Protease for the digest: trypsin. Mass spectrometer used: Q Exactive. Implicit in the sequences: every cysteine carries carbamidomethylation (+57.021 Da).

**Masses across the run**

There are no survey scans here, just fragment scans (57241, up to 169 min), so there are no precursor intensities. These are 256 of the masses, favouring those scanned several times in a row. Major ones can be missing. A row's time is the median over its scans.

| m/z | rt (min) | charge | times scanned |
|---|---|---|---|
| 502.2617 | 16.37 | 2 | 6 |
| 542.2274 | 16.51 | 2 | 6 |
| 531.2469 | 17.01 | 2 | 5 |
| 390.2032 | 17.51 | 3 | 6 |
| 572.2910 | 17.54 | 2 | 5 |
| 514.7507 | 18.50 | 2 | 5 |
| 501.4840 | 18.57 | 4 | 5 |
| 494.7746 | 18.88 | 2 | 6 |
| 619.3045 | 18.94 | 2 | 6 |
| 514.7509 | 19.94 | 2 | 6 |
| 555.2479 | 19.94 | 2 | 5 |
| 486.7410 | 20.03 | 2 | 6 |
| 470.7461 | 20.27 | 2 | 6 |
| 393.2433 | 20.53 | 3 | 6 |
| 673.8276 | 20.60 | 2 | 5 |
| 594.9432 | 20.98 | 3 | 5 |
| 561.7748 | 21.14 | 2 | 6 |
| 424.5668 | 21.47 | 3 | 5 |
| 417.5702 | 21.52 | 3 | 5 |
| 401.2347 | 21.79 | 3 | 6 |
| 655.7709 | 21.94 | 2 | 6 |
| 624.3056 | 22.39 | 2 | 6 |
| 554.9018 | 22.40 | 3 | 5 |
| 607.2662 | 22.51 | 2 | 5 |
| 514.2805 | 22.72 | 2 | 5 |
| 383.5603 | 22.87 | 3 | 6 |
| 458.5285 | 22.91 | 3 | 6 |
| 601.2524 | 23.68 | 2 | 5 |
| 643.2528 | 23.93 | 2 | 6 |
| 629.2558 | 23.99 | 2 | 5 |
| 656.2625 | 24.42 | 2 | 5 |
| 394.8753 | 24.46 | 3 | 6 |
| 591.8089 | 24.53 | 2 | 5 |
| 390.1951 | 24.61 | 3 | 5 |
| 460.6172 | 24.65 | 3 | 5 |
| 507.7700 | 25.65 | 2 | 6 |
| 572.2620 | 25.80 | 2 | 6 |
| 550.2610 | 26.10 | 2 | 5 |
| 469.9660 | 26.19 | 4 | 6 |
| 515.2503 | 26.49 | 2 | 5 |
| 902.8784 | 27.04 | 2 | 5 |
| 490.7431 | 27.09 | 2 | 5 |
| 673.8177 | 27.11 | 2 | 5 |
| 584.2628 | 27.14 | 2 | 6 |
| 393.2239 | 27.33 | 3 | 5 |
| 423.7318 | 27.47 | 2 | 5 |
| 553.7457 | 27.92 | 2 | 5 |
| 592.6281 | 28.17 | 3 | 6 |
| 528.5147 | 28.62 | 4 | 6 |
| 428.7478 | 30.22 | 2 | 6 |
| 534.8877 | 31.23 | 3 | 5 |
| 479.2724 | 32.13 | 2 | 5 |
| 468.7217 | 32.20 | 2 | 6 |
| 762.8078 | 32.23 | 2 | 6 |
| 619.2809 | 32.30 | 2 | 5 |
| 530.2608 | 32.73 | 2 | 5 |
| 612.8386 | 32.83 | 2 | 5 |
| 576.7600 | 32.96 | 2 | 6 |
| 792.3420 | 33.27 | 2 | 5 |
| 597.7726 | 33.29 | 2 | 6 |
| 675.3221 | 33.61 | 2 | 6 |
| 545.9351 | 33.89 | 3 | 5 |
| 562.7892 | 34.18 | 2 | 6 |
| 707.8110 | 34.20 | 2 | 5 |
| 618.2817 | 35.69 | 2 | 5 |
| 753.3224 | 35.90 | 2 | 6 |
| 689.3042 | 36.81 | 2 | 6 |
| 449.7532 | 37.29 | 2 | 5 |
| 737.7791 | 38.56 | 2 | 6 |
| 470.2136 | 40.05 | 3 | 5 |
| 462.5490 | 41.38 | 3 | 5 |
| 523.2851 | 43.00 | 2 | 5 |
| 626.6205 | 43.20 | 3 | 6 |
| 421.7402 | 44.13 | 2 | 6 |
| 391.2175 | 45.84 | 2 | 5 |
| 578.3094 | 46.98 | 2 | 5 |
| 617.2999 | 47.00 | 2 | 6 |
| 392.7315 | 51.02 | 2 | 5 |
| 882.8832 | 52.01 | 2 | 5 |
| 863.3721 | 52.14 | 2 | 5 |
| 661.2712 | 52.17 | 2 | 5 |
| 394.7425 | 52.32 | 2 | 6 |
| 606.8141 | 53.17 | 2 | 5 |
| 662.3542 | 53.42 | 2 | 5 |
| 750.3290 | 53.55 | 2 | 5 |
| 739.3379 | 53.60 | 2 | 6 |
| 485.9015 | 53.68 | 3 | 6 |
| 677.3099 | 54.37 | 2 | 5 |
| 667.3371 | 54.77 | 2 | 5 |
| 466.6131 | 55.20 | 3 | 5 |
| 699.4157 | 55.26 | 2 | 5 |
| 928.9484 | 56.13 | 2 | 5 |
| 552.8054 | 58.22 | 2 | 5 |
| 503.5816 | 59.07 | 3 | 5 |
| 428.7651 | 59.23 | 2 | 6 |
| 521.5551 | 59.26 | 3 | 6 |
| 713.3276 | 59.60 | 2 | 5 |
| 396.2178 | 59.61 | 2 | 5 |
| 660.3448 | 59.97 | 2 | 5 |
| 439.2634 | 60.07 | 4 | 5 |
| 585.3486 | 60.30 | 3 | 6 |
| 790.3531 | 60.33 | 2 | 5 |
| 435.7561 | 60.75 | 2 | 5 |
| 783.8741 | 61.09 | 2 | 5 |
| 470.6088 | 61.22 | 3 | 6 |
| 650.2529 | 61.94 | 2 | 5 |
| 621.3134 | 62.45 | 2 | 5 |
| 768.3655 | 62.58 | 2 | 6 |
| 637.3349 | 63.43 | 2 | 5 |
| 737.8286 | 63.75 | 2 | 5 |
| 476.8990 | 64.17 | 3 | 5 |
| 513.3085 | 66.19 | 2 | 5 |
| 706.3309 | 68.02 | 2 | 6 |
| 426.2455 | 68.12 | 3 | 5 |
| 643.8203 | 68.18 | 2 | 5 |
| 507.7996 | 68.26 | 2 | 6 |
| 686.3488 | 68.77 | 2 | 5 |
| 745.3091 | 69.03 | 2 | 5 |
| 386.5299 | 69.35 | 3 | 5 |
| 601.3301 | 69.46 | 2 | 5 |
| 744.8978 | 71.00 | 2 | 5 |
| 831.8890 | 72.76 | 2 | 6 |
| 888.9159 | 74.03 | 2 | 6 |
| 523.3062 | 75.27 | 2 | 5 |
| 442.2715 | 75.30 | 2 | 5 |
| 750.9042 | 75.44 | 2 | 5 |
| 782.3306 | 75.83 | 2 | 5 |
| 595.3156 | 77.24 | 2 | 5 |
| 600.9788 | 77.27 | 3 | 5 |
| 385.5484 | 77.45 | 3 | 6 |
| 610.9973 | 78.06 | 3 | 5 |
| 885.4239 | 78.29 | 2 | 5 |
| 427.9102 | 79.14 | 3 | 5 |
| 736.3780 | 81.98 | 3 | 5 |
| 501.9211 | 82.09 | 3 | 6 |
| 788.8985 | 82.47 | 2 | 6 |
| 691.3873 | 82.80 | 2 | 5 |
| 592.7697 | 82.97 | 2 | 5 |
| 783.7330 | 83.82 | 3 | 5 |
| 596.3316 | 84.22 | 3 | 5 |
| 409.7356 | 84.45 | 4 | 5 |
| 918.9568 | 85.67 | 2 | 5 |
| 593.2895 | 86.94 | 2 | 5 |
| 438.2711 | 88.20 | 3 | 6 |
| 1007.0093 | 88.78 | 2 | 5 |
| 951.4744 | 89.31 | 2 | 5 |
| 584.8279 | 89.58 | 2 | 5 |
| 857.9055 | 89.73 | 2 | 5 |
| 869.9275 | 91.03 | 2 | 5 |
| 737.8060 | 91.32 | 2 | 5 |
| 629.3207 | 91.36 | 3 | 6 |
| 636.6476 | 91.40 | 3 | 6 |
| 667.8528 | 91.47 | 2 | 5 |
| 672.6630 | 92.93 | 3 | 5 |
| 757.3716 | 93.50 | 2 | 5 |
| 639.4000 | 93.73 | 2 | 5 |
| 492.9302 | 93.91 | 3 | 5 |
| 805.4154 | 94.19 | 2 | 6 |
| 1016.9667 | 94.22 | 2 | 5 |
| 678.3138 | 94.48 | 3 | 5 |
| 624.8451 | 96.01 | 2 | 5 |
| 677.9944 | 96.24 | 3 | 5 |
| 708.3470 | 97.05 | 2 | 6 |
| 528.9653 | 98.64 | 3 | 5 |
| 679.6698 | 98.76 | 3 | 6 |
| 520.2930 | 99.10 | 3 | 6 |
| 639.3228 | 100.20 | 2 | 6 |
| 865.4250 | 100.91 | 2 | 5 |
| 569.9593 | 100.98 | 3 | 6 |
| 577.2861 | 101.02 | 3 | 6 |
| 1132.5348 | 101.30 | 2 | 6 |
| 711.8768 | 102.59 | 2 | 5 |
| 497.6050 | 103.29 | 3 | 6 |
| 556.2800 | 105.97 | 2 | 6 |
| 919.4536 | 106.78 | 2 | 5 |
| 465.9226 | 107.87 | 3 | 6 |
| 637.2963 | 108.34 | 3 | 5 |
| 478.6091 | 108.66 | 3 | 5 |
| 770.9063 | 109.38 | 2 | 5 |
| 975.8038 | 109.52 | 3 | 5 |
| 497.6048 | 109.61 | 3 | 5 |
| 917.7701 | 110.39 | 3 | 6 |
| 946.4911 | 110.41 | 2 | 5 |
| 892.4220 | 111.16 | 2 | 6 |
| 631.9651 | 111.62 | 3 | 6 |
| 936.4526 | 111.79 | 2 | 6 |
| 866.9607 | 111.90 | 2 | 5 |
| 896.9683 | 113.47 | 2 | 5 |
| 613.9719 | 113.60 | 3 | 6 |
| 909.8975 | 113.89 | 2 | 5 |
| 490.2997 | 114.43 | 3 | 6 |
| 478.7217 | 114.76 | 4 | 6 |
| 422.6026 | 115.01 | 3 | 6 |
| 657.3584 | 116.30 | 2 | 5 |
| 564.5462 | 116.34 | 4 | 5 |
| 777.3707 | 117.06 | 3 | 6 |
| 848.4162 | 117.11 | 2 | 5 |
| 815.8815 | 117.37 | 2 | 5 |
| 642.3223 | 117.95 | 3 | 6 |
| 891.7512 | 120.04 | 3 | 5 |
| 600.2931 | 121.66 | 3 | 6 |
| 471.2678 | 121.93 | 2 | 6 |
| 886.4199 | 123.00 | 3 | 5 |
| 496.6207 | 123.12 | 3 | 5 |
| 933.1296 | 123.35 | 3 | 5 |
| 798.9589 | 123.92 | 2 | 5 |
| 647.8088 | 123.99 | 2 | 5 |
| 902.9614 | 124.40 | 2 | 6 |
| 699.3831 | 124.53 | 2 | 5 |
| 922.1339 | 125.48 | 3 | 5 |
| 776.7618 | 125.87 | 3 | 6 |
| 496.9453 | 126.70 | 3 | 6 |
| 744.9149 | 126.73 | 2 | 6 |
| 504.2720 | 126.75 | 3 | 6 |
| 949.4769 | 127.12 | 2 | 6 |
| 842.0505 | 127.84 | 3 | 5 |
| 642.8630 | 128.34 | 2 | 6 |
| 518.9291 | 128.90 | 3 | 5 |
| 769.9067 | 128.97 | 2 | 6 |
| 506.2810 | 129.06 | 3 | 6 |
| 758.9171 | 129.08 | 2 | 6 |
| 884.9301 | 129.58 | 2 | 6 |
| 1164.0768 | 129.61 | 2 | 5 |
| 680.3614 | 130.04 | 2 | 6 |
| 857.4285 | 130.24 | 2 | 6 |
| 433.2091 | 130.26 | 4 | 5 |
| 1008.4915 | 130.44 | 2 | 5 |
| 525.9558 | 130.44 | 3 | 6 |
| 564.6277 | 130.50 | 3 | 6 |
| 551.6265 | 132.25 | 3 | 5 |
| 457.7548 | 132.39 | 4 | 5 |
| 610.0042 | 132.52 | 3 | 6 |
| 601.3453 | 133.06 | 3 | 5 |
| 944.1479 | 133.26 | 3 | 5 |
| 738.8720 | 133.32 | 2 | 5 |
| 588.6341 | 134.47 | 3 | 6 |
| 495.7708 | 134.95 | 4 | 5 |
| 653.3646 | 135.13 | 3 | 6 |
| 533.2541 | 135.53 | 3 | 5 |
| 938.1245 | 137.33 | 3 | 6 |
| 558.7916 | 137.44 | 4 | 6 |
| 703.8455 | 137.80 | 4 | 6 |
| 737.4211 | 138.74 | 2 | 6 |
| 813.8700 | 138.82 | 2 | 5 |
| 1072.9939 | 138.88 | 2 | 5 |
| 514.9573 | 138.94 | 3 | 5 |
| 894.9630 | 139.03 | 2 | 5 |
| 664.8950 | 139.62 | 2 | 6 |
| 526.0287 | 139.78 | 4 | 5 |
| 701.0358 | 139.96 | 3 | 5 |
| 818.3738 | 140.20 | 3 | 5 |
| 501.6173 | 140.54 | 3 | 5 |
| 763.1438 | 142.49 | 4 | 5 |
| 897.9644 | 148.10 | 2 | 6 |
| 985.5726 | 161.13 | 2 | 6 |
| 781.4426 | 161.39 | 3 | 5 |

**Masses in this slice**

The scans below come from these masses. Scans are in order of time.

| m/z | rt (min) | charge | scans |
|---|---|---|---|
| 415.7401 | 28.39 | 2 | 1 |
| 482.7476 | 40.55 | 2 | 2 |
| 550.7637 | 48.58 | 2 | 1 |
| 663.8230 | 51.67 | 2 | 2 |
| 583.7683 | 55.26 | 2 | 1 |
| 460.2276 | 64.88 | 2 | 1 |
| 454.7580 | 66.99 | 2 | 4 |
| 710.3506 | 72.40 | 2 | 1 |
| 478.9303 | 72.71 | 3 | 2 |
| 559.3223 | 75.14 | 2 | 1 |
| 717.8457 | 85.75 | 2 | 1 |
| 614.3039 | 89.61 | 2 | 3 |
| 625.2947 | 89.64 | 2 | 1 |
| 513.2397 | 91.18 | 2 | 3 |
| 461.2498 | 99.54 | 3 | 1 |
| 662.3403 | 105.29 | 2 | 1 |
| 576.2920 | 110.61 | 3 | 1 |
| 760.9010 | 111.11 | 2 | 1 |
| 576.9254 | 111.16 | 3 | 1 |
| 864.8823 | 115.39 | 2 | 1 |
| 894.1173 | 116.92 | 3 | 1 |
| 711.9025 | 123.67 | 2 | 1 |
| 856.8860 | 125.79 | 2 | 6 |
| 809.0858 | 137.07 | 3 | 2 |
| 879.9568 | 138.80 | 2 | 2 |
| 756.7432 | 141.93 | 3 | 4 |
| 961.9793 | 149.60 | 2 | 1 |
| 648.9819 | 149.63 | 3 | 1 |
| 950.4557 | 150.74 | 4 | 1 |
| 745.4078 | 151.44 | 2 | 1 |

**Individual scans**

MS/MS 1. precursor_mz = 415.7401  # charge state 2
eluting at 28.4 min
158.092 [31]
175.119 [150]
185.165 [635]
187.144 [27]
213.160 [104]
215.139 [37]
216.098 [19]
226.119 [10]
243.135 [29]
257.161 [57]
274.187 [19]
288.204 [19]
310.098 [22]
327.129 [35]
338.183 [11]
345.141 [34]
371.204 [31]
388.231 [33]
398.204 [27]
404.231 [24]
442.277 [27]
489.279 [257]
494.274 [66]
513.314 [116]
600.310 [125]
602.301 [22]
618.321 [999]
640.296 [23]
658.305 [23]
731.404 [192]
First choice: VIETNVR (prob. 0.95)
Annotated peaks: 618.321 y5, 185.165 a2, 489.279 y4, 731.404 y6, 175.119 y1, 600.310 y5-H2O, 213.160 b2, 257.161 y2-NH3, 215.139 IE-CO internal, 327.129 ETN-H2O internal, 345.141 ETN internal, 388.231 y3, 158.092 y1-NH3, 371.204 y3-NH3, 243.135 IE internal, 216.098 TN internal, 274.187 y2

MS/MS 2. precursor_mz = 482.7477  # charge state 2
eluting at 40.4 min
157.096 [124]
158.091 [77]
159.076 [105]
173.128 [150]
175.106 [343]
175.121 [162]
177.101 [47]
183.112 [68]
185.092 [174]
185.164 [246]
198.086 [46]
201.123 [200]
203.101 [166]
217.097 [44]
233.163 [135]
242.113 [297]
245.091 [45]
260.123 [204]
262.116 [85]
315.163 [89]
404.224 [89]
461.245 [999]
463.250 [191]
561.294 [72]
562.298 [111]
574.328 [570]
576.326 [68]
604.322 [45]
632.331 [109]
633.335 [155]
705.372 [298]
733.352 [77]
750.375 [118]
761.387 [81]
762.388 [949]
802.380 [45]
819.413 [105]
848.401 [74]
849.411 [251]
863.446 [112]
First choice: TTGMLGATGR (prob. 0.99)
Annotated peaks: 461.245 y5, 762.388 y8, 574.328 y6, 175.106 a2, 705.372 y7, 242.113 b3-H2O, 260.123 b3, 185.092 b2-H2O, 203.101 b2, 175.121 y1, 159.076 TG internal, 404.224 y4, 158.091 y1-NH3, 733.352 b8

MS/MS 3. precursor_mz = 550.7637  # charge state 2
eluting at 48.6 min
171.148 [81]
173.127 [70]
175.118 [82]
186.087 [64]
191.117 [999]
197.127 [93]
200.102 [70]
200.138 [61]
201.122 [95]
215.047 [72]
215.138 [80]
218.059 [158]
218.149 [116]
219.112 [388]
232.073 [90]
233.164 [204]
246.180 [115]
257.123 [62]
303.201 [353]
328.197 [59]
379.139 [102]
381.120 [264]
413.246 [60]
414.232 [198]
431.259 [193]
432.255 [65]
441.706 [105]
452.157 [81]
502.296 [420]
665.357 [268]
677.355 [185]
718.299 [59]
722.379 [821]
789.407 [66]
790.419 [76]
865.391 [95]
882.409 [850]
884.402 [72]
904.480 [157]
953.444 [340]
First choice: FACGYAQGVK (prob. 0.99)
Annotated peaks: 191.117 a2, 882.409 y8, 722.379 y7, 502.296 y5, 219.112 b2, 303.201 y3, 953.444 y9, 665.357 y6, 381.120 CGY internal, 414.232 y4-NH3, 431.259 y4, 218.059 CG internal, 246.180 y2, 441.706 y8^2, 379.139 b3, 232.073 AC internal, 452.157 ACGY internal, 200.102 AQ internal, 186.087 QG internal, 257.123 AQG internal, 413.246 y4-H2O

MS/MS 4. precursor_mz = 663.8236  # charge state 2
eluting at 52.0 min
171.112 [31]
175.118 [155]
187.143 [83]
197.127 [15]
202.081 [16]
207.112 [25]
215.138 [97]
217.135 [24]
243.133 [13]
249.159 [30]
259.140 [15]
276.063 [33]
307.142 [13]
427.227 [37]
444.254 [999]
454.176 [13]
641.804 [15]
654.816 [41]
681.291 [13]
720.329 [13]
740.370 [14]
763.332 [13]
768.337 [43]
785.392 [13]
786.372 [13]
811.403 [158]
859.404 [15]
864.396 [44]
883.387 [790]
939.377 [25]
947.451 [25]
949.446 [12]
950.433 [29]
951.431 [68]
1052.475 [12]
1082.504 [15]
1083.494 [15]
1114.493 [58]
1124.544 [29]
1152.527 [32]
First choice: unidentified

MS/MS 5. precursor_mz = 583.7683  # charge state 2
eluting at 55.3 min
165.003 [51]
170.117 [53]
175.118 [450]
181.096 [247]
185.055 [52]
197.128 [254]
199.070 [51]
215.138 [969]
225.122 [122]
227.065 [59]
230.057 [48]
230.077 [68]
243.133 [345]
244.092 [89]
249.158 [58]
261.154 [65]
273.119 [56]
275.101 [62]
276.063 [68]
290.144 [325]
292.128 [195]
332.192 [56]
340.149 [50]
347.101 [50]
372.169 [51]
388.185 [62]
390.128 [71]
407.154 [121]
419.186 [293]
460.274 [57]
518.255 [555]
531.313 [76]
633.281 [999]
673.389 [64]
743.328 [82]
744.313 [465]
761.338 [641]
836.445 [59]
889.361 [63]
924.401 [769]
First choice: ELYQDVEDR (prob. 0.99)
Annotated peaks: 633.281 y5, 215.138 a2, 924.401 y7, 761.338 y6, 518.255 y4, 744.313 y6-NH3, 175.118 y1, 243.133 b2, 290.144 y2, 419.186 y3, 292.128 YQ internal, 225.122 b2-H2O, 407.154 YQD internal, 244.092 QD internal, 743.328 y6-H2O, 388.185 b3-H2O, 273.119 y2-NH3, 372.169 y6-H2O^2

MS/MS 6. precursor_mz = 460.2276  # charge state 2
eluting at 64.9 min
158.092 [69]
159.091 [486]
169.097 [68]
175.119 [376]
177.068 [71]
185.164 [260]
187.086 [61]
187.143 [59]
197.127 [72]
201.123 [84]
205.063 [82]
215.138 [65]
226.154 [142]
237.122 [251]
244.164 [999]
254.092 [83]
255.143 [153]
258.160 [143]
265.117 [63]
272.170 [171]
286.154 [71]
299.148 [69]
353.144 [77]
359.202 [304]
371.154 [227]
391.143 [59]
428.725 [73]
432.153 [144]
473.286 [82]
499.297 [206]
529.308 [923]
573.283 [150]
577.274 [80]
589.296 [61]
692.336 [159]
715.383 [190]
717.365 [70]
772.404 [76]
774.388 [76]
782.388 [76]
First choice: M(+15.99)GWGISPR (prob. 0.99)
Annotated peaks: 529.308 y5, 159.091 Imm-W, 175.119 y1, 359.202 y3, 715.383 y6, 272.170 y2, 255.143 y2-NH3, 201.123 IS internal, 205.063 b2, 772.404 y7, 177.068 a2, 158.092 y1-NH3, 391.143 b3

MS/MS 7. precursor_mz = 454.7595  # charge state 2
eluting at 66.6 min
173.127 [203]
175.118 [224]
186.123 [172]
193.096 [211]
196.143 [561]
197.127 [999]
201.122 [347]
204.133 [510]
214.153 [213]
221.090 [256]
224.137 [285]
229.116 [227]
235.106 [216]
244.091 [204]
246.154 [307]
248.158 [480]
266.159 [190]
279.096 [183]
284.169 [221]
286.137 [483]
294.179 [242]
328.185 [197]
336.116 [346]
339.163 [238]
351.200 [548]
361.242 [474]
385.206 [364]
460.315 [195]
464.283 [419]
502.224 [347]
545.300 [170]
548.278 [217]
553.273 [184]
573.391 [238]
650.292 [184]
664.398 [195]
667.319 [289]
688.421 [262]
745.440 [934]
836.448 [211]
First choice: YGDLVLTK (prob. 0.95)
Annotated peaks: 745.440 y7, 286.137 GDL internal, 248.158 y2, 361.242 y3, 385.206 GDLV internal, 336.116 b3, 688.421 y6, 221.090 b2, 573.391 y5, 193.096 a2, 328.185 DLV internal, 460.315 y4

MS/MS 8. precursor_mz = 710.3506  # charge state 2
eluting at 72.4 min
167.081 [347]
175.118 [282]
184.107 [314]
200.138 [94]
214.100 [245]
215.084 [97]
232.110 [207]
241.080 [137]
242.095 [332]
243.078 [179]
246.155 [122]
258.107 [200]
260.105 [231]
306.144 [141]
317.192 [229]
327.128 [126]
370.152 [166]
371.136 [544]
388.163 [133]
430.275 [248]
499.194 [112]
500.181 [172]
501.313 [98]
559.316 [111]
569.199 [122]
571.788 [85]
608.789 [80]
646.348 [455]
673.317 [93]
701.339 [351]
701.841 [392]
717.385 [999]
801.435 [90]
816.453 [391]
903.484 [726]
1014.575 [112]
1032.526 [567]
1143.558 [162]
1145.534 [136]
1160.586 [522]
First choice: QMQESVASELAAR (prob. 0.99)
Annotated peaks: 717.385 y7, 903.484 y9, 1032.526 y10, 371.136 b3-NH3, 1160.586 y11, 646.348 y6, 701.841 precursor-H2O^2 M+1, 816.453 y8, 701.339 precursor-H2O^2, 242.095 b2-H2O, 175.118 y1, 430.275 y4, 260.105 b2, 317.192 y3, 232.110 a2, 258.107 QE internal, 243.078 b2-NH3, 500.181 b4-NH3, 370.152 b3-H2O, 1143.558 y11-NH3, 388.163 b3, 246.155 y2, 499.194 b4-H2O, 559.316 y5, 571.788 y11-H2O^2

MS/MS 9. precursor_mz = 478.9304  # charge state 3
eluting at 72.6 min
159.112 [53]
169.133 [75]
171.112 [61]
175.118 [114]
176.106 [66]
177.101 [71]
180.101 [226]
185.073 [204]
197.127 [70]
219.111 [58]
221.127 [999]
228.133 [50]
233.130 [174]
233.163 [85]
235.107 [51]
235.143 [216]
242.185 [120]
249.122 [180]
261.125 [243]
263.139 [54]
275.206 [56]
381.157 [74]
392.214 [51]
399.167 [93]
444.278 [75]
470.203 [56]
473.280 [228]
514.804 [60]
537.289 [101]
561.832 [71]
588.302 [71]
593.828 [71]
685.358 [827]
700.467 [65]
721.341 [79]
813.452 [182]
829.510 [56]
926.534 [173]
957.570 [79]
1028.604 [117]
First choice: TFIM(+15.99)VK(+14.02)PDAVQR (prob. 0.55)
Annotated peaks: 221.127 a2, 685.358 y6, 261.125 IM(+15.99) internal, 473.280 y4, 249.122 b2, 233.130 IM(+15.99)-CO internal, 926.534 y8, 242.185 VK(+14.02) internal, 175.118 y1, 537.289 y9^2, 561.832 y10-CH4SO^2, 588.302 y5, 593.828 y10^2, 171.112 AV internal, 228.133 VQ internal

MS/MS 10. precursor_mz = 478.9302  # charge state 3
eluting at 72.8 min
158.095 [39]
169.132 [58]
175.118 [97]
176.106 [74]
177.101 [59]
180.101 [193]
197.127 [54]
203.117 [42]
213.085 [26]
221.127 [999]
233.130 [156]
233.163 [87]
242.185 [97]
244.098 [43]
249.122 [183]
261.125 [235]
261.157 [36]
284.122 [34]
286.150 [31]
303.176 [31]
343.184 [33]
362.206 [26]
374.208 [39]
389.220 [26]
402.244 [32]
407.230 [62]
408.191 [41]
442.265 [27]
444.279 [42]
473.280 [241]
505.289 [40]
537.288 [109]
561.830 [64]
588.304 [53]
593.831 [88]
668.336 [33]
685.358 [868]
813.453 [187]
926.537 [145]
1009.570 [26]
First choice: not identified

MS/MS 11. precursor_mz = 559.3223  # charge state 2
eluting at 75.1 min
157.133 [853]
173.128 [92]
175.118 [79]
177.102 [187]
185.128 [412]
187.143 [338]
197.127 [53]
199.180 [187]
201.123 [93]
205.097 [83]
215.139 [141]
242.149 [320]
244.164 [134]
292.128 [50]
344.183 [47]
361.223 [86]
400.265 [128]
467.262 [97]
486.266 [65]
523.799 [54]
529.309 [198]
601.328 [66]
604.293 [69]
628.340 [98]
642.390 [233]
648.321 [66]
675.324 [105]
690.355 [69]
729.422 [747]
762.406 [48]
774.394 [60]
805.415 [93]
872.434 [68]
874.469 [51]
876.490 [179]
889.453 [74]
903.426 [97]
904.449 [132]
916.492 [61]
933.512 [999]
First choice: ALGFSLERPK (prob. 0.99)
Annotated peaks: 933.512 y8, 157.133 a2, 729.422 y6, 185.128 b2, 242.149 b3, 642.390 y5, 529.309 y4, 177.102 GF-CO internal, 876.490 y7, 244.164 y2, 400.265 y3, 467.262 y8^2, 201.123 SL internal, 173.128 SL-CO internal, 205.097 GF internal, 486.266 b9^2, 916.492 y8-NH3, 523.799 y9^2, 874.469 b8, 292.128 GFS internal

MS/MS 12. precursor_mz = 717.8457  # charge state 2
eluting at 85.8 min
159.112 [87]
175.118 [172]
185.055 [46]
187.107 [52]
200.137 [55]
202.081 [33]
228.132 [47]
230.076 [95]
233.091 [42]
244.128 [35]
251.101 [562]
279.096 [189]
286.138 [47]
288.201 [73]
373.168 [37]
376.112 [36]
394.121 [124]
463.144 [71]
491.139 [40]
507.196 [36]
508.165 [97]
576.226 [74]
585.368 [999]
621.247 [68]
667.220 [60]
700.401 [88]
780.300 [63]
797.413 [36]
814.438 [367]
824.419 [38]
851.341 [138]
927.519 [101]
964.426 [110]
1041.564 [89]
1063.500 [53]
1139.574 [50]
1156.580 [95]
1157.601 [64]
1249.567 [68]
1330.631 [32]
First choice: unknown

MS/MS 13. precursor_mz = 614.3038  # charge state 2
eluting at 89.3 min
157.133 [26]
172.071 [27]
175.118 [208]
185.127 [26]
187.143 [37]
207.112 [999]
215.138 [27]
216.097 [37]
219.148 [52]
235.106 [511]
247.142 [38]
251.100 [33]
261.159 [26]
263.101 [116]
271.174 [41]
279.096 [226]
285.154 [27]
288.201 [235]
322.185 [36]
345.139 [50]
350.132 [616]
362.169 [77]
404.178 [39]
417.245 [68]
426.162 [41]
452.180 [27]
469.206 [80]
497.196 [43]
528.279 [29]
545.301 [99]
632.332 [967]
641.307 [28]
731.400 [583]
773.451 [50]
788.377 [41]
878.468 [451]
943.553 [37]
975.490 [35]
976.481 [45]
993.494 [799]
First choice: AYDFVSQELR (prob. 0.75); else AYDFVSQEIR (prob. 0.25)
Mass alone cannot separate the I and L versions.
Annotated peaks, taking the likeliest candidate: 207.112 a2, 632.332 y5, 993.494 y8, 350.132 b3, 731.400 y6, 235.106 b2, 878.468 y7, 288.201 y2, 279.096 YD internal, 175.118 y1, 263.101 DF internal, 545.301 y4, 469.206 a4, 362.169 DFV internal, 417.245 y3, 219.148 FV-CO internal, 345.139 SQE internal, 497.196 b4, 426.162 YDF internal, 271.174 y2-NH3, 247.142 FV internal, 216.097 SQ internal, 975.490 y8-H2O, 251.100 YD-CO internal, 528.279 y4-NH3

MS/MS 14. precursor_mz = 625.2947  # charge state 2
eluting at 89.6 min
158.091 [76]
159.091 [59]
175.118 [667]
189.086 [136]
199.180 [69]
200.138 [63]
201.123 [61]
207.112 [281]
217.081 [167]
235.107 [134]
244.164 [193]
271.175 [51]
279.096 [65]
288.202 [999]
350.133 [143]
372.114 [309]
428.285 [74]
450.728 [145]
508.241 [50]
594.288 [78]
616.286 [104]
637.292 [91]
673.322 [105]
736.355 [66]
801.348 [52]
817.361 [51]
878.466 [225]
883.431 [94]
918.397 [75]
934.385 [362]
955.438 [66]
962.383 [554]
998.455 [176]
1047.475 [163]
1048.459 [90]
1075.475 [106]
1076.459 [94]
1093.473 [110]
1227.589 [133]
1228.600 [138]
First choice: AYDFVSQELR + a sodium ion in place of a proton (+21.982 Da) (site open) (prob. 0.30)
Annotated peaks: 288.202 y2, 175.118 y1, 962.383 b8, 934.385 a8, 372.114 b3, 207.112 a2, 878.466 y7, 998.455 y8-NH3, 1047.475 a9, 235.107 b2, 1075.475 b9, 616.286 precursor-H2O^2, 158.091 y1-NH3, 271.175 y2-NH3, 508.241 y8^2

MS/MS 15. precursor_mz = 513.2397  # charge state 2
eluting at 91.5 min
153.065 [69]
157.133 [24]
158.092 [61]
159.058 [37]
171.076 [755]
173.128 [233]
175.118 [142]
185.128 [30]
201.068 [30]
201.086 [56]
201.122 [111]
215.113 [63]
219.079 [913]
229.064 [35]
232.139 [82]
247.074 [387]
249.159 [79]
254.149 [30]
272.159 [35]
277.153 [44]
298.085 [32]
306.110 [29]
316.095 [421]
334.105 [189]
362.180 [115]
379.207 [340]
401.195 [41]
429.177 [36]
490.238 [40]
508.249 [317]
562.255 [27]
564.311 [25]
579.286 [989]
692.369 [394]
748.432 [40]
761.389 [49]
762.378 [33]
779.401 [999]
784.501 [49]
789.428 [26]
First choice: DMSLAEFGR (prob. 0.99)
Annotated peaks: 779.401 y7, 579.286 y5, 219.079 a2, 316.095 b3-H2O, 692.369 y6, 247.074 b2, 379.207 y3, 508.249 y4, 173.128 SL-CO internal, 334.105 b3, 175.118 y1, 362.180 y3-NH3, 201.122 SL internal, 232.139 y2, 215.113 y2-NH3, 158.092 y1-NH3, 201.086 AE internal, 761.389 y7-H2O, 490.238 y4-H2O, 429.177 b4-H2O, 272.159 SLA internal, 229.064 b2-H2O, 762.378 y7-NH3, 185.128 LA internal, 254.149 SLA-H2O internal, 306.110 a3, 562.255 y5-NH3, 157.133 LA-CO internal

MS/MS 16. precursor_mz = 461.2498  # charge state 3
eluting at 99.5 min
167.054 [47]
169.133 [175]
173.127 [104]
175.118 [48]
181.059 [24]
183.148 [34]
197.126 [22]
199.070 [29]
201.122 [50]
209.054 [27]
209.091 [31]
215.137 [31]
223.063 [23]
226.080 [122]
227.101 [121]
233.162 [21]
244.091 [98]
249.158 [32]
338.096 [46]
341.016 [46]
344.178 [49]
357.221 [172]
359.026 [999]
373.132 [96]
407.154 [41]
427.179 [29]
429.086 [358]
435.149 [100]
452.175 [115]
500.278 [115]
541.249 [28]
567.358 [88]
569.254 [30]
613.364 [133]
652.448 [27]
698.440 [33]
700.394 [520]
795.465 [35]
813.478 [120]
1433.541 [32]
First choice: ENEPVLSLRPID (prob. 0.99)
Annotated peaks: 700.394 y6, 357.221 SLR internal, 613.364 y5, 226.080 b2-H2O, 813.478 y7, 500.278 y4, 452.175 b4-H2O, 244.091 b2, 373.132 b3, 344.178 y3, 795.465 y7-H2O, 569.254 b5

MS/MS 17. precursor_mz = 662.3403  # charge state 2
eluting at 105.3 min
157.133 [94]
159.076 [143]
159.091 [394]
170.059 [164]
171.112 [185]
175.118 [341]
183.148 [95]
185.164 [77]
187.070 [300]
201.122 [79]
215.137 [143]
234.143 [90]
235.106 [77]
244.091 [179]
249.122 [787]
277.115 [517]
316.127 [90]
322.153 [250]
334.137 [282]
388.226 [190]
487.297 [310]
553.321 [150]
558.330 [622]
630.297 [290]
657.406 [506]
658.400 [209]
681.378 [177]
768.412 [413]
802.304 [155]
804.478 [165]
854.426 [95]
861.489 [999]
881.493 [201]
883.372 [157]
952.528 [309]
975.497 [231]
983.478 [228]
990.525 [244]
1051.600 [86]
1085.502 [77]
First choice: GEFEGFVAVVNR (prob. 0.99)
Annotated peaks: 861.489 y8, 249.122 EF-CO internal, 558.330 y5, 277.115 EF internal, 657.406 y6, 175.118 y1, 487.297 y4, 187.070 b2, 334.137 b3, 990.525 y9, 388.226 y3, 171.112 VA internal, 804.478 y7, 159.076 a2, 316.127 b3-H2O

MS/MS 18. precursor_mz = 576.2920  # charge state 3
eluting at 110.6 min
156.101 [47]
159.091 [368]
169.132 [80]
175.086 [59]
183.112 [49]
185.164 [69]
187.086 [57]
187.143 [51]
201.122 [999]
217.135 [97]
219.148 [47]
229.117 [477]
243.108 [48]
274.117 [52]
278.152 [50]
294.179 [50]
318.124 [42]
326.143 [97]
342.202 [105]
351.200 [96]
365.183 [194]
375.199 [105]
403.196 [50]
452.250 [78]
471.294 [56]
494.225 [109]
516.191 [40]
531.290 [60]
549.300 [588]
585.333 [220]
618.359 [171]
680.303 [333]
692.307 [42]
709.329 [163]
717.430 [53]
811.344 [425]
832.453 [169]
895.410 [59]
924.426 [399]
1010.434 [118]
First choice: KTIQFVDWCPTGFK (prob. 0.99)
Annotated peaks: 549.300 y5, 159.091 Imm-W, 618.359 b5, 832.453 b7, 709.329 y6, 1010.434 y8, 375.199 QFV internal, 351.200 y3, 452.250 y4, 531.290 y5-H2O, 895.410 y7, 471.294 b4, 717.430 b6, 294.179 y2, 403.196 PTGF internal, 692.307 y6-NH3

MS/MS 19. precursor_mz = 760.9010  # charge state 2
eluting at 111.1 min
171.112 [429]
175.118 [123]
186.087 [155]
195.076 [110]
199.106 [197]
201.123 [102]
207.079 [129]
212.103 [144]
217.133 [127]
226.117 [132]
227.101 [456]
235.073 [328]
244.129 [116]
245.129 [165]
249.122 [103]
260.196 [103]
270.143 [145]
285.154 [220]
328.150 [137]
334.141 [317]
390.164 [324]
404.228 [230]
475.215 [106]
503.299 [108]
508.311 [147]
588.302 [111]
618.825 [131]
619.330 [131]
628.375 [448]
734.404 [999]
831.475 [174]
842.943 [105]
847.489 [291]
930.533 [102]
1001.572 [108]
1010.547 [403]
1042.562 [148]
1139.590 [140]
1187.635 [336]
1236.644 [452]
First choice: M(+15.99)SVAEGVTNLVWAK (prob. 0.55)
Annotated peaks: 1187.635 y11, 235.073 b2, 334.141 b3, 404.228 y3, 831.475 y7, 270.143 b3-CH4SO, 207.079 a2, 503.299 y4, 201.123 y2-NH3, 930.533 y8

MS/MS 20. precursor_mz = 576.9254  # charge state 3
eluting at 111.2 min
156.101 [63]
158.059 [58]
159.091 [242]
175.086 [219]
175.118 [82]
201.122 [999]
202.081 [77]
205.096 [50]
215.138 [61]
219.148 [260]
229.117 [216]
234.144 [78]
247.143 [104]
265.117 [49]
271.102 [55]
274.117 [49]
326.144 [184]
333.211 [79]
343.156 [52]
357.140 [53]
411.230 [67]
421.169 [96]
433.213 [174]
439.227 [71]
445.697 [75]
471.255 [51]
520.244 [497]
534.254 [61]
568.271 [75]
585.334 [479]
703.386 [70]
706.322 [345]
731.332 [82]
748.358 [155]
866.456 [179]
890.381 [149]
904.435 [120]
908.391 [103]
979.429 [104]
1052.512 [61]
First choice: DIESTGFAW(+15.99)WSGNSR (prob. 0.75)
Annotated peaks: 201.122 a2, 520.244 y5, 706.322 y6, 159.091 Imm-W, 229.117 b2, 433.213 y4, 890.381 y7-H2O, 979.429 y8, 908.391 y7, 175.118 y1, 202.081 NS internal, 445.697 y7-H2O^2, 205.096 GF internal, 274.117 AW(+15.99) internal

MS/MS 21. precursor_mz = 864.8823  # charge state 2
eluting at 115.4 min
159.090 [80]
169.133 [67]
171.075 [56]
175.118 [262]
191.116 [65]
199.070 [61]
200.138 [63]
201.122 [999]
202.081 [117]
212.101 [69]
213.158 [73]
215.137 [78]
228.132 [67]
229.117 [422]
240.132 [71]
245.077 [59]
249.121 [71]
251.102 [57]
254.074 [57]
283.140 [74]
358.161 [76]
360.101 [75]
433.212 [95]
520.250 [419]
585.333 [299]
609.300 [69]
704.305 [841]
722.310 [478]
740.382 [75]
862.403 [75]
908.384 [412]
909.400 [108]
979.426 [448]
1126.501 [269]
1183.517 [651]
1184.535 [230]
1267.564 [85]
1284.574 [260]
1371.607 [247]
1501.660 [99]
First choice: DIESTGFAWW(+15.99)SGNSR (prob. 0.75)
Annotated peaks: 201.122 a2, 704.305 y6-H2O, 1183.517 y10, 722.310 y6, 979.426 y8, 229.117 b2, 520.250 y5, 908.384 y7, 1126.501 y9, 175.118 y1, 1284.574 y11, 1371.607 y12, 202.081 NS internal, 433.212 y4, 1267.564 y11-NH3, 159.090 Imm-W, 358.161 b3

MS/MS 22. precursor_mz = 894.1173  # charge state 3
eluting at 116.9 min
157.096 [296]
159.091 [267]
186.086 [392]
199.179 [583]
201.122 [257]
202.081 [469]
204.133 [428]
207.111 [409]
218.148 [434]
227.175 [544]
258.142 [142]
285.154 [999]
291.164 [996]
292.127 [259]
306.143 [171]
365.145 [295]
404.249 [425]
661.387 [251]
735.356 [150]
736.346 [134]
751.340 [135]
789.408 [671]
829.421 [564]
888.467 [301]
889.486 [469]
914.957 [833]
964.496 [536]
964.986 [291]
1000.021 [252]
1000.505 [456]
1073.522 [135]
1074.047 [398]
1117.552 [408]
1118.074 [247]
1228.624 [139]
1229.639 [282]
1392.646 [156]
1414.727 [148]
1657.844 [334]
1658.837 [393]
First choice: VGQFSFAIGNPFGQDHTLTSGIISGK picked at isotope +2 (prob. 0.55); else VGQFSFAIGN(+0.98)PFGQDHTLTSGIISGK picked at isotope +1 (prob. 0.30); else VGQ(+0.98)FSFAIGNPFGQDHTLTSGIISGK picked at isotope +1 (prob. 0.05)
Either deamidation, or the instrument picked a heavier isotope.
Annotated peaks, taking the likeliest candidate: 285.154 b3, 291.164 y3, 914.957 y18^2, 829.421 y16^2, 204.133 y2, 404.249 y4, 1658.837 y16 M+1, 1657.844 y16, 157.096 b2, 661.387 y7, 306.143 SFA internal, 258.142 SGI internal

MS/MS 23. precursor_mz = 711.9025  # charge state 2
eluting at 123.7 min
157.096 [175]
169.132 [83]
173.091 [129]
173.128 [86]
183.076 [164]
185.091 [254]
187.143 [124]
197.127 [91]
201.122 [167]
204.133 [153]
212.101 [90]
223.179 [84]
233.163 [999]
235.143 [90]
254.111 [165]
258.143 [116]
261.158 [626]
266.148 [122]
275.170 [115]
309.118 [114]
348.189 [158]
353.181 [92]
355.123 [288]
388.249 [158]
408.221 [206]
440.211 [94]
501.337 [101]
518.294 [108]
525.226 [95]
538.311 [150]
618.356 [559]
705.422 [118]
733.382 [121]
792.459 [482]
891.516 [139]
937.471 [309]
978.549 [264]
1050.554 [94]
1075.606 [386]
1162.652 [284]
First choice: FLSPSVSGFLLQK (prob. 0.99)
Annotated peaks: 233.163 a2, 261.158 b2, 792.459 y7, 1075.606 y10, 1162.652 y11, 978.549 y9, 185.091 SP internal, 157.096 SP-CO internal, 201.122 LS internal, 388.249 y3, 348.189 b3, 538.311 y10^2, 891.516 y8, 705.422 y6, 258.143 y2-NH3, 275.170 y2, 501.337 y4, 173.128 LS-CO internal

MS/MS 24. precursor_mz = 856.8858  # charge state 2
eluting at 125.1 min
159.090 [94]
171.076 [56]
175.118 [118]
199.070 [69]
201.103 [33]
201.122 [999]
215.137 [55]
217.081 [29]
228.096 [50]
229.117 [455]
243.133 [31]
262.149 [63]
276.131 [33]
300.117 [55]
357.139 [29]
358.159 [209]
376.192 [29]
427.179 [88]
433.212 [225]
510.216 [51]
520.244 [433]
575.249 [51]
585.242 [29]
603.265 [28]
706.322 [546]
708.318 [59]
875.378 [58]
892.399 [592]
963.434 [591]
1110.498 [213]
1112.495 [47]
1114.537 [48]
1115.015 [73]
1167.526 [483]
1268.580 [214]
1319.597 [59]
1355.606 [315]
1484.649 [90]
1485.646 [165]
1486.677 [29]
First choice: DIESTGFAWWSGNSR (prob. 0.99)
Annotated peaks: 201.122 a2, 892.399 y7, 963.434 y8, 706.322 y6, 1167.526 y10, 229.117 b2, 520.244 y5, 1355.606 y12, 433.212 y4, 1268.580 y11, 1110.498 y9, 358.159 b3, 175.118 y1, 159.090 Imm-W, 1484.649 y13, 427.179 b4-H2O, 199.070 ES-H2O internal, 262.149 y2, 875.378 y7-NH3, 215.137 IE-CO internal, 276.131 GFA internal, 243.133 IE internal, 585.242 b6-H2O, 376.192 y3, 217.081 ES internal

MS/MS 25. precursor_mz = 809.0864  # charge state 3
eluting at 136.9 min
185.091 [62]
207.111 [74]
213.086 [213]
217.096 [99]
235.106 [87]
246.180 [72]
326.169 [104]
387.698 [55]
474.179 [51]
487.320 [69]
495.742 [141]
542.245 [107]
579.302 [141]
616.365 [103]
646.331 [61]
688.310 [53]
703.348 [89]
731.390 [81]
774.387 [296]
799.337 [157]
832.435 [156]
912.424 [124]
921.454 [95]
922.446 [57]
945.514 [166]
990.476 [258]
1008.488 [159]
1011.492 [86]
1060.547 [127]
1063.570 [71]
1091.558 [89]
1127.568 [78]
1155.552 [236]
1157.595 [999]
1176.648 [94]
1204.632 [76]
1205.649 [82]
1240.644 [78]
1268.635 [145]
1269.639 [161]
First choice: M(+15.99)RLTQGAFSFLPDLTDEQIVK (prob. 0.99)
Annotated peaks: 1157.595 y10, 774.387 b7, 990.476 b9-H2O, 1155.552 b10, 213.086 PD internal, 945.514 y8, 1269.639 b11 M+1, 1008.488 b9, 832.435 y7, 1268.635 b11, 495.742 b9-H2O^2, 579.302 y10^2, 1060.547 y9, 542.245 PDLTD internal, 326.169 LPD internal, 616.365 y5, 217.096 FS-H2O internal, 921.454 b8, 703.348 b6, 1091.558 b10-CH4SO, 235.106 FS internal, 731.390 y6, 1240.644 a11, 1204.632 b11-CH4SO, 207.111 FS-CO internal, 246.180 y2, 487.320 y4, 185.091 PD-CO internal, 646.331 b5, 387.698 b7^2, 474.179 TDEQ internal

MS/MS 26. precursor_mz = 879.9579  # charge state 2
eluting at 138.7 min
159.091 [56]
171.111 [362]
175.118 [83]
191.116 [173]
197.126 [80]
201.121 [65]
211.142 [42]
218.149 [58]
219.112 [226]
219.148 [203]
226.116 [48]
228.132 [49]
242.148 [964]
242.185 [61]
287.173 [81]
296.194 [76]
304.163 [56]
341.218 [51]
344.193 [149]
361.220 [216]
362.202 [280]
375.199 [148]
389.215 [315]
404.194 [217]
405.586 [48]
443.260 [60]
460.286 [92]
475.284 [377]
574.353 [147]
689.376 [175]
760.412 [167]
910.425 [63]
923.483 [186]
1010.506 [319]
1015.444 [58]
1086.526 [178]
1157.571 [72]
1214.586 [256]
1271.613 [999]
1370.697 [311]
First choice: GLAFVGGFSYADVLGSAK (prob. 0.99)
Annotated peaks: 1271.613 y13, 242.148 b3, 475.284 y5, 171.111 b2, 1010.506 y10, 389.215 b4, 1370.697 y14, 362.202 y4, 1214.586 y12, 219.112 AF internal, 361.220 a4, 923.483 y9, 689.376 y7, 191.116 AF-CO internal, 760.412 y8, 344.193 y4-H2O, 375.199 AFVG internal, 574.353 y6, 287.173 y3-H2O, 1157.571 y11, 201.121 y2-NH3, 218.149 y2, 304.163 FVG internal

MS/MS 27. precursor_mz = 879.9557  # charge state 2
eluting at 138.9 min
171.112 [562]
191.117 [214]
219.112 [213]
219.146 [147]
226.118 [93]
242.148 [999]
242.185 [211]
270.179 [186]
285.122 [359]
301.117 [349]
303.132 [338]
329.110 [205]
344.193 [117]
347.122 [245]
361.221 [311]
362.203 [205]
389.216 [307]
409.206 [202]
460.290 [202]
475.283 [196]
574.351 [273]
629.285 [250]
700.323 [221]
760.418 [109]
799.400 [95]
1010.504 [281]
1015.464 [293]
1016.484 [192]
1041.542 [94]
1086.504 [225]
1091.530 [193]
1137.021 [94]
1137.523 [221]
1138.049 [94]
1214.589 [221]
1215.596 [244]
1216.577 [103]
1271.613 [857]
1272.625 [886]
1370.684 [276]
Same precursor as scan 26 and at about the same time. Recurring here: that scan's y4, y5, y6, y8, y10, y12, y13 and y14.
First choice: GLAFVGGFSYADVLGSAK (prob. 0.99)
Annotated peaks: 242.148 b3, 1272.625 y13 M+1, 1271.613 y13, 171.112 b2, 361.221 a4, 389.216 b4, 1010.504 y10, 1370.684 y14, 574.351 y6, 1215.596 y12 M+1, 1214.589 y12, 191.117 AF-CO internal, 219.112 AF internal, 362.203 y4, 475.283 y5, 270.179 VLG internal, 344.193 y4-H2O, 760.418 y8

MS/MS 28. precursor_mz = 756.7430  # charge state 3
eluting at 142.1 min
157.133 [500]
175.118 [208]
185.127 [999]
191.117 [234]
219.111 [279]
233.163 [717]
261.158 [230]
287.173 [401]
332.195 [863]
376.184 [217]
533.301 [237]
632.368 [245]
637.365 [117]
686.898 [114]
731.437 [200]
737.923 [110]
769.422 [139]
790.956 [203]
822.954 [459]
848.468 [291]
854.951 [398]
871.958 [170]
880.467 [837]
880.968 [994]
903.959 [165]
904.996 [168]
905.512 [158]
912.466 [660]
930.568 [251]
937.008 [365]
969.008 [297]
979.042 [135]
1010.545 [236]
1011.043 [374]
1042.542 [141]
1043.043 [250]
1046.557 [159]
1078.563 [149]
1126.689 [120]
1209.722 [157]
First choice: IAFLDGNTVM(+15.99)M(+31.99)LGKVIATVAR (prob. 0.40)
Annotated peaks: 185.127 b2, 880.968 y17-CH4SO^2 M+1, 332.195 b3, 880.467 y17-CH4SO^2, 912.466 y17^2, 157.133 a2, 822.954 y16-CH4SO^2, 854.951 y16^2, 1011.043 y19-CH4SO^2 M+1, 937.008 y18-CH4SO^2, 969.008 y18^2, 1043.043 y19^2 M+1, 1010.545 y19-CH4SO^2, 376.184 FLD internal, 175.118 y1, 903.959 y17-NH3^2, 1042.542 y19^2, 769.422 y14^2

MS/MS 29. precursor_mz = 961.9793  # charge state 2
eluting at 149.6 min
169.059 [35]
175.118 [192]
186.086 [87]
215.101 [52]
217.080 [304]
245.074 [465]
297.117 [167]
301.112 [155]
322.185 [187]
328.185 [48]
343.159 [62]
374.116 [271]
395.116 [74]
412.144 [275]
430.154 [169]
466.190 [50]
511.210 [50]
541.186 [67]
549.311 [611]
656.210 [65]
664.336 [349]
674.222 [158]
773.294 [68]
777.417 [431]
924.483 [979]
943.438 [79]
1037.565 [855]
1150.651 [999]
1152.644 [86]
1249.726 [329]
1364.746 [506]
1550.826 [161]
First choice: DEEGQDVLLFIDNIFR (prob. 0.99)
Annotated peaks: 1150.651 y9, 924.483 y7, 1037.565 y8, 549.311 y4, 1364.746 y11, 245.074 b2, 777.417 y6, 664.336 y5, 1249.726 y10, 217.080 a2, 374.116 b3, 175.118 y1, 322.185 y2, 430.154 EGQD internal, 674.222 b6, 301.112 GQD internal, 186.086 GQ internal, 773.294 b7, 541.186 b5-H2O, 656.210 b6-H2O, 343.159 QDV internal, 215.101 DV internal, 328.185 DVL internal

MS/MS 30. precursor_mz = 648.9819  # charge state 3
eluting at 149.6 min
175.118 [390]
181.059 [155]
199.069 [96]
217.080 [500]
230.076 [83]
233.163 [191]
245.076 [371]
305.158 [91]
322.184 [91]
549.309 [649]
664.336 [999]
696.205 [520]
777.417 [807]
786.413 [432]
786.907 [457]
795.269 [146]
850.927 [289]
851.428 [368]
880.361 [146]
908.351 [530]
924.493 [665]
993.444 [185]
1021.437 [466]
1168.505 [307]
Compared with scan 29, this peptide measures about 21.98 Da heavier. Shared peaks include that scan's b2, y1, y2, y4, y5, y6 and y7. Shifted by that mass: that scan's b6 to 696.205, b7 to 795.269.
First choice: DEEGQDVLLFIDNIFR plus a sodium ion in place of a proton (+21.982 Da), site not determined (prob. 0.90)
Annotated peaks: 664.336 y5, 777.417 y6, 924.493 y7, 549.309 y4, 908.351 b8, 696.205 b6, 217.080 a2, 1021.437 b9, 786.907 y13^2 M+1, 786.413 y13^2, 175.118 y1, 245.076 b2, 851.428 y14^2 M+1, 1168.505 b10, 850.927 y14^2, 993.444 a9, 880.361 a8, 795.269 b7, 322.184 y2, 305.158 y2-NH3, 230.076 DN internal

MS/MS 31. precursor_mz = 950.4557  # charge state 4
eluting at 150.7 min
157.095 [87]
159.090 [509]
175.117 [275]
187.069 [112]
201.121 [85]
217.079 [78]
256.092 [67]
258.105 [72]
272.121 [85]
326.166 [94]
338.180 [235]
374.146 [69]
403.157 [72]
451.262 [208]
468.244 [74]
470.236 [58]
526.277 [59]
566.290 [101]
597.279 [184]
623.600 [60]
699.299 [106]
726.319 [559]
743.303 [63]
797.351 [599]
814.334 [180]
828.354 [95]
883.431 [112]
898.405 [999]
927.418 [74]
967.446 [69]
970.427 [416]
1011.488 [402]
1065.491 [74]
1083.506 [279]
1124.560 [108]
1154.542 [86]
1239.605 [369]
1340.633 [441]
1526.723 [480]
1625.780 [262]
First choice: GVDPVECAAAIAGESSTATWTVVWTDLLTACDLYR (prob. 0.99)
Annotated peaks: 898.405 y7, 797.351 y6, 726.319 y5, 159.090 Imm-W, 1526.723 y12, 1340.633 b14, 970.427 b10, 1011.488 y8, 1239.605 y10, 1083.506 b11, 175.117 y1, 1625.780 y13, 338.180 y2, 451.262 y3, 597.279 b6, 187.069 GE internal, 1124.560 y9, 566.290 y4, 828.354 b8, 326.166 PVE internal, 157.095 b2, 1154.542 b12, 201.121 TV internal, 272.121 b3, 217.079 ES internal, 468.244 b5, 1065.491 b11-H2O, 258.105 AGE internal, 403.157 WTD internal, 374.146 CAAA internal

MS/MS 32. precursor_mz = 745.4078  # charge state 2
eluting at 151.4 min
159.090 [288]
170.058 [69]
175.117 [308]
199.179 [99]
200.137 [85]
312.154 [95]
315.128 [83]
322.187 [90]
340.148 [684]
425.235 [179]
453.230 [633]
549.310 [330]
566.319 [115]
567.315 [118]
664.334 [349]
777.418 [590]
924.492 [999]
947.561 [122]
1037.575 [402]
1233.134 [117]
First choice: (-17.03)-QEVLLFIDNIFR (prob. 0.99)
Annotated peaks: 924.492 y7, 340.148 b3, 453.230 b4, 777.418 y6, 1037.575 y8, 664.334 y5, 549.310 y4, 175.117 y1, 425.235 a4, 567.315 y9-NH3^2, 566.319 b5, 312.154 a3, 322.187 y2

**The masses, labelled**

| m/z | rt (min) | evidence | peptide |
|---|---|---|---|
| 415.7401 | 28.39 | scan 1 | VIETNVR |
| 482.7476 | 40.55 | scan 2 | TTGMLGATGR |
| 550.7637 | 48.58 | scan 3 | FACGYAQGVK |
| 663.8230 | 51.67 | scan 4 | no label |
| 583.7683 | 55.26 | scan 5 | ELYQDVEDR |
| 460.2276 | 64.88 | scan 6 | M(+15.99)GWGISPR |
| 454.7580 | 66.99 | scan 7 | YGDLVLTK |
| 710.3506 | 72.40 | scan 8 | QMQESVASELAAR |
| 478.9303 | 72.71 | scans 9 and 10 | TFIM(+15.99)VK(+14.02)PDAVQR (uncertain) |
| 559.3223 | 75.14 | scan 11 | ALGFSLERPK |
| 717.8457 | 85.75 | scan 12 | no label |
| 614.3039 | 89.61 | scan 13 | AYDFVSQELR (I or L uncertain) |
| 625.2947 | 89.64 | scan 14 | AYDFVSQELR, carrying a sodium ion in place of a proton (+21.982 Da) at an undetermined site (only a guess) |
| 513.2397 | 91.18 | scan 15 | DMSLAEFGR |
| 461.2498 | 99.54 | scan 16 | ENEPVLSLRPID |
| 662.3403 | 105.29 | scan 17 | GEFEGFVAVVNR |
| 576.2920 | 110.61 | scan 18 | KTIQFVDWCPTGFK |
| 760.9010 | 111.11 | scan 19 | M(+15.99)SVAEGVTNLVWAK (uncertain) |
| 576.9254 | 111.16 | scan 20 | DIESTGFAW(+15.99)WSGNSR (uncertain) |
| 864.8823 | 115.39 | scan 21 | DIESTGFAWW(+15.99)SGNSR (uncertain) |
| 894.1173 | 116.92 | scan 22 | VGQFSFAIGNPFGQDHTLTSGIISGK picked at isotope +2 (uncertain) |
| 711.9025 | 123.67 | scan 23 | FLSPSVSGFLLQK |
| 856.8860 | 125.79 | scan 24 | DIESTGFAWWSGNSR |
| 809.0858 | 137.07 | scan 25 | M(+15.99)RLTQGAFSFLPDLTDEQIVK |
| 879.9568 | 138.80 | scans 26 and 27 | GLAFVGGFSYADVLGSAK |
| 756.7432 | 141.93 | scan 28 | IAFLDGNTVM(+15.99)M(+31.99)LGKVIATVAR (only a guess) |
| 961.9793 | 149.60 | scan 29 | DEEGQDVLLFIDNIFR |
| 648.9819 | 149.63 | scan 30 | DEEGQDVLLFIDNIFR plus a sodium ion in place of a proton (+21.982 Da), site not determined |
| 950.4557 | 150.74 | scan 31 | GVDPVECAAAIAGESSTATWTVVWTDLLTACDLYR |
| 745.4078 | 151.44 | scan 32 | (-17.03)-QEVLLFIDNIFR |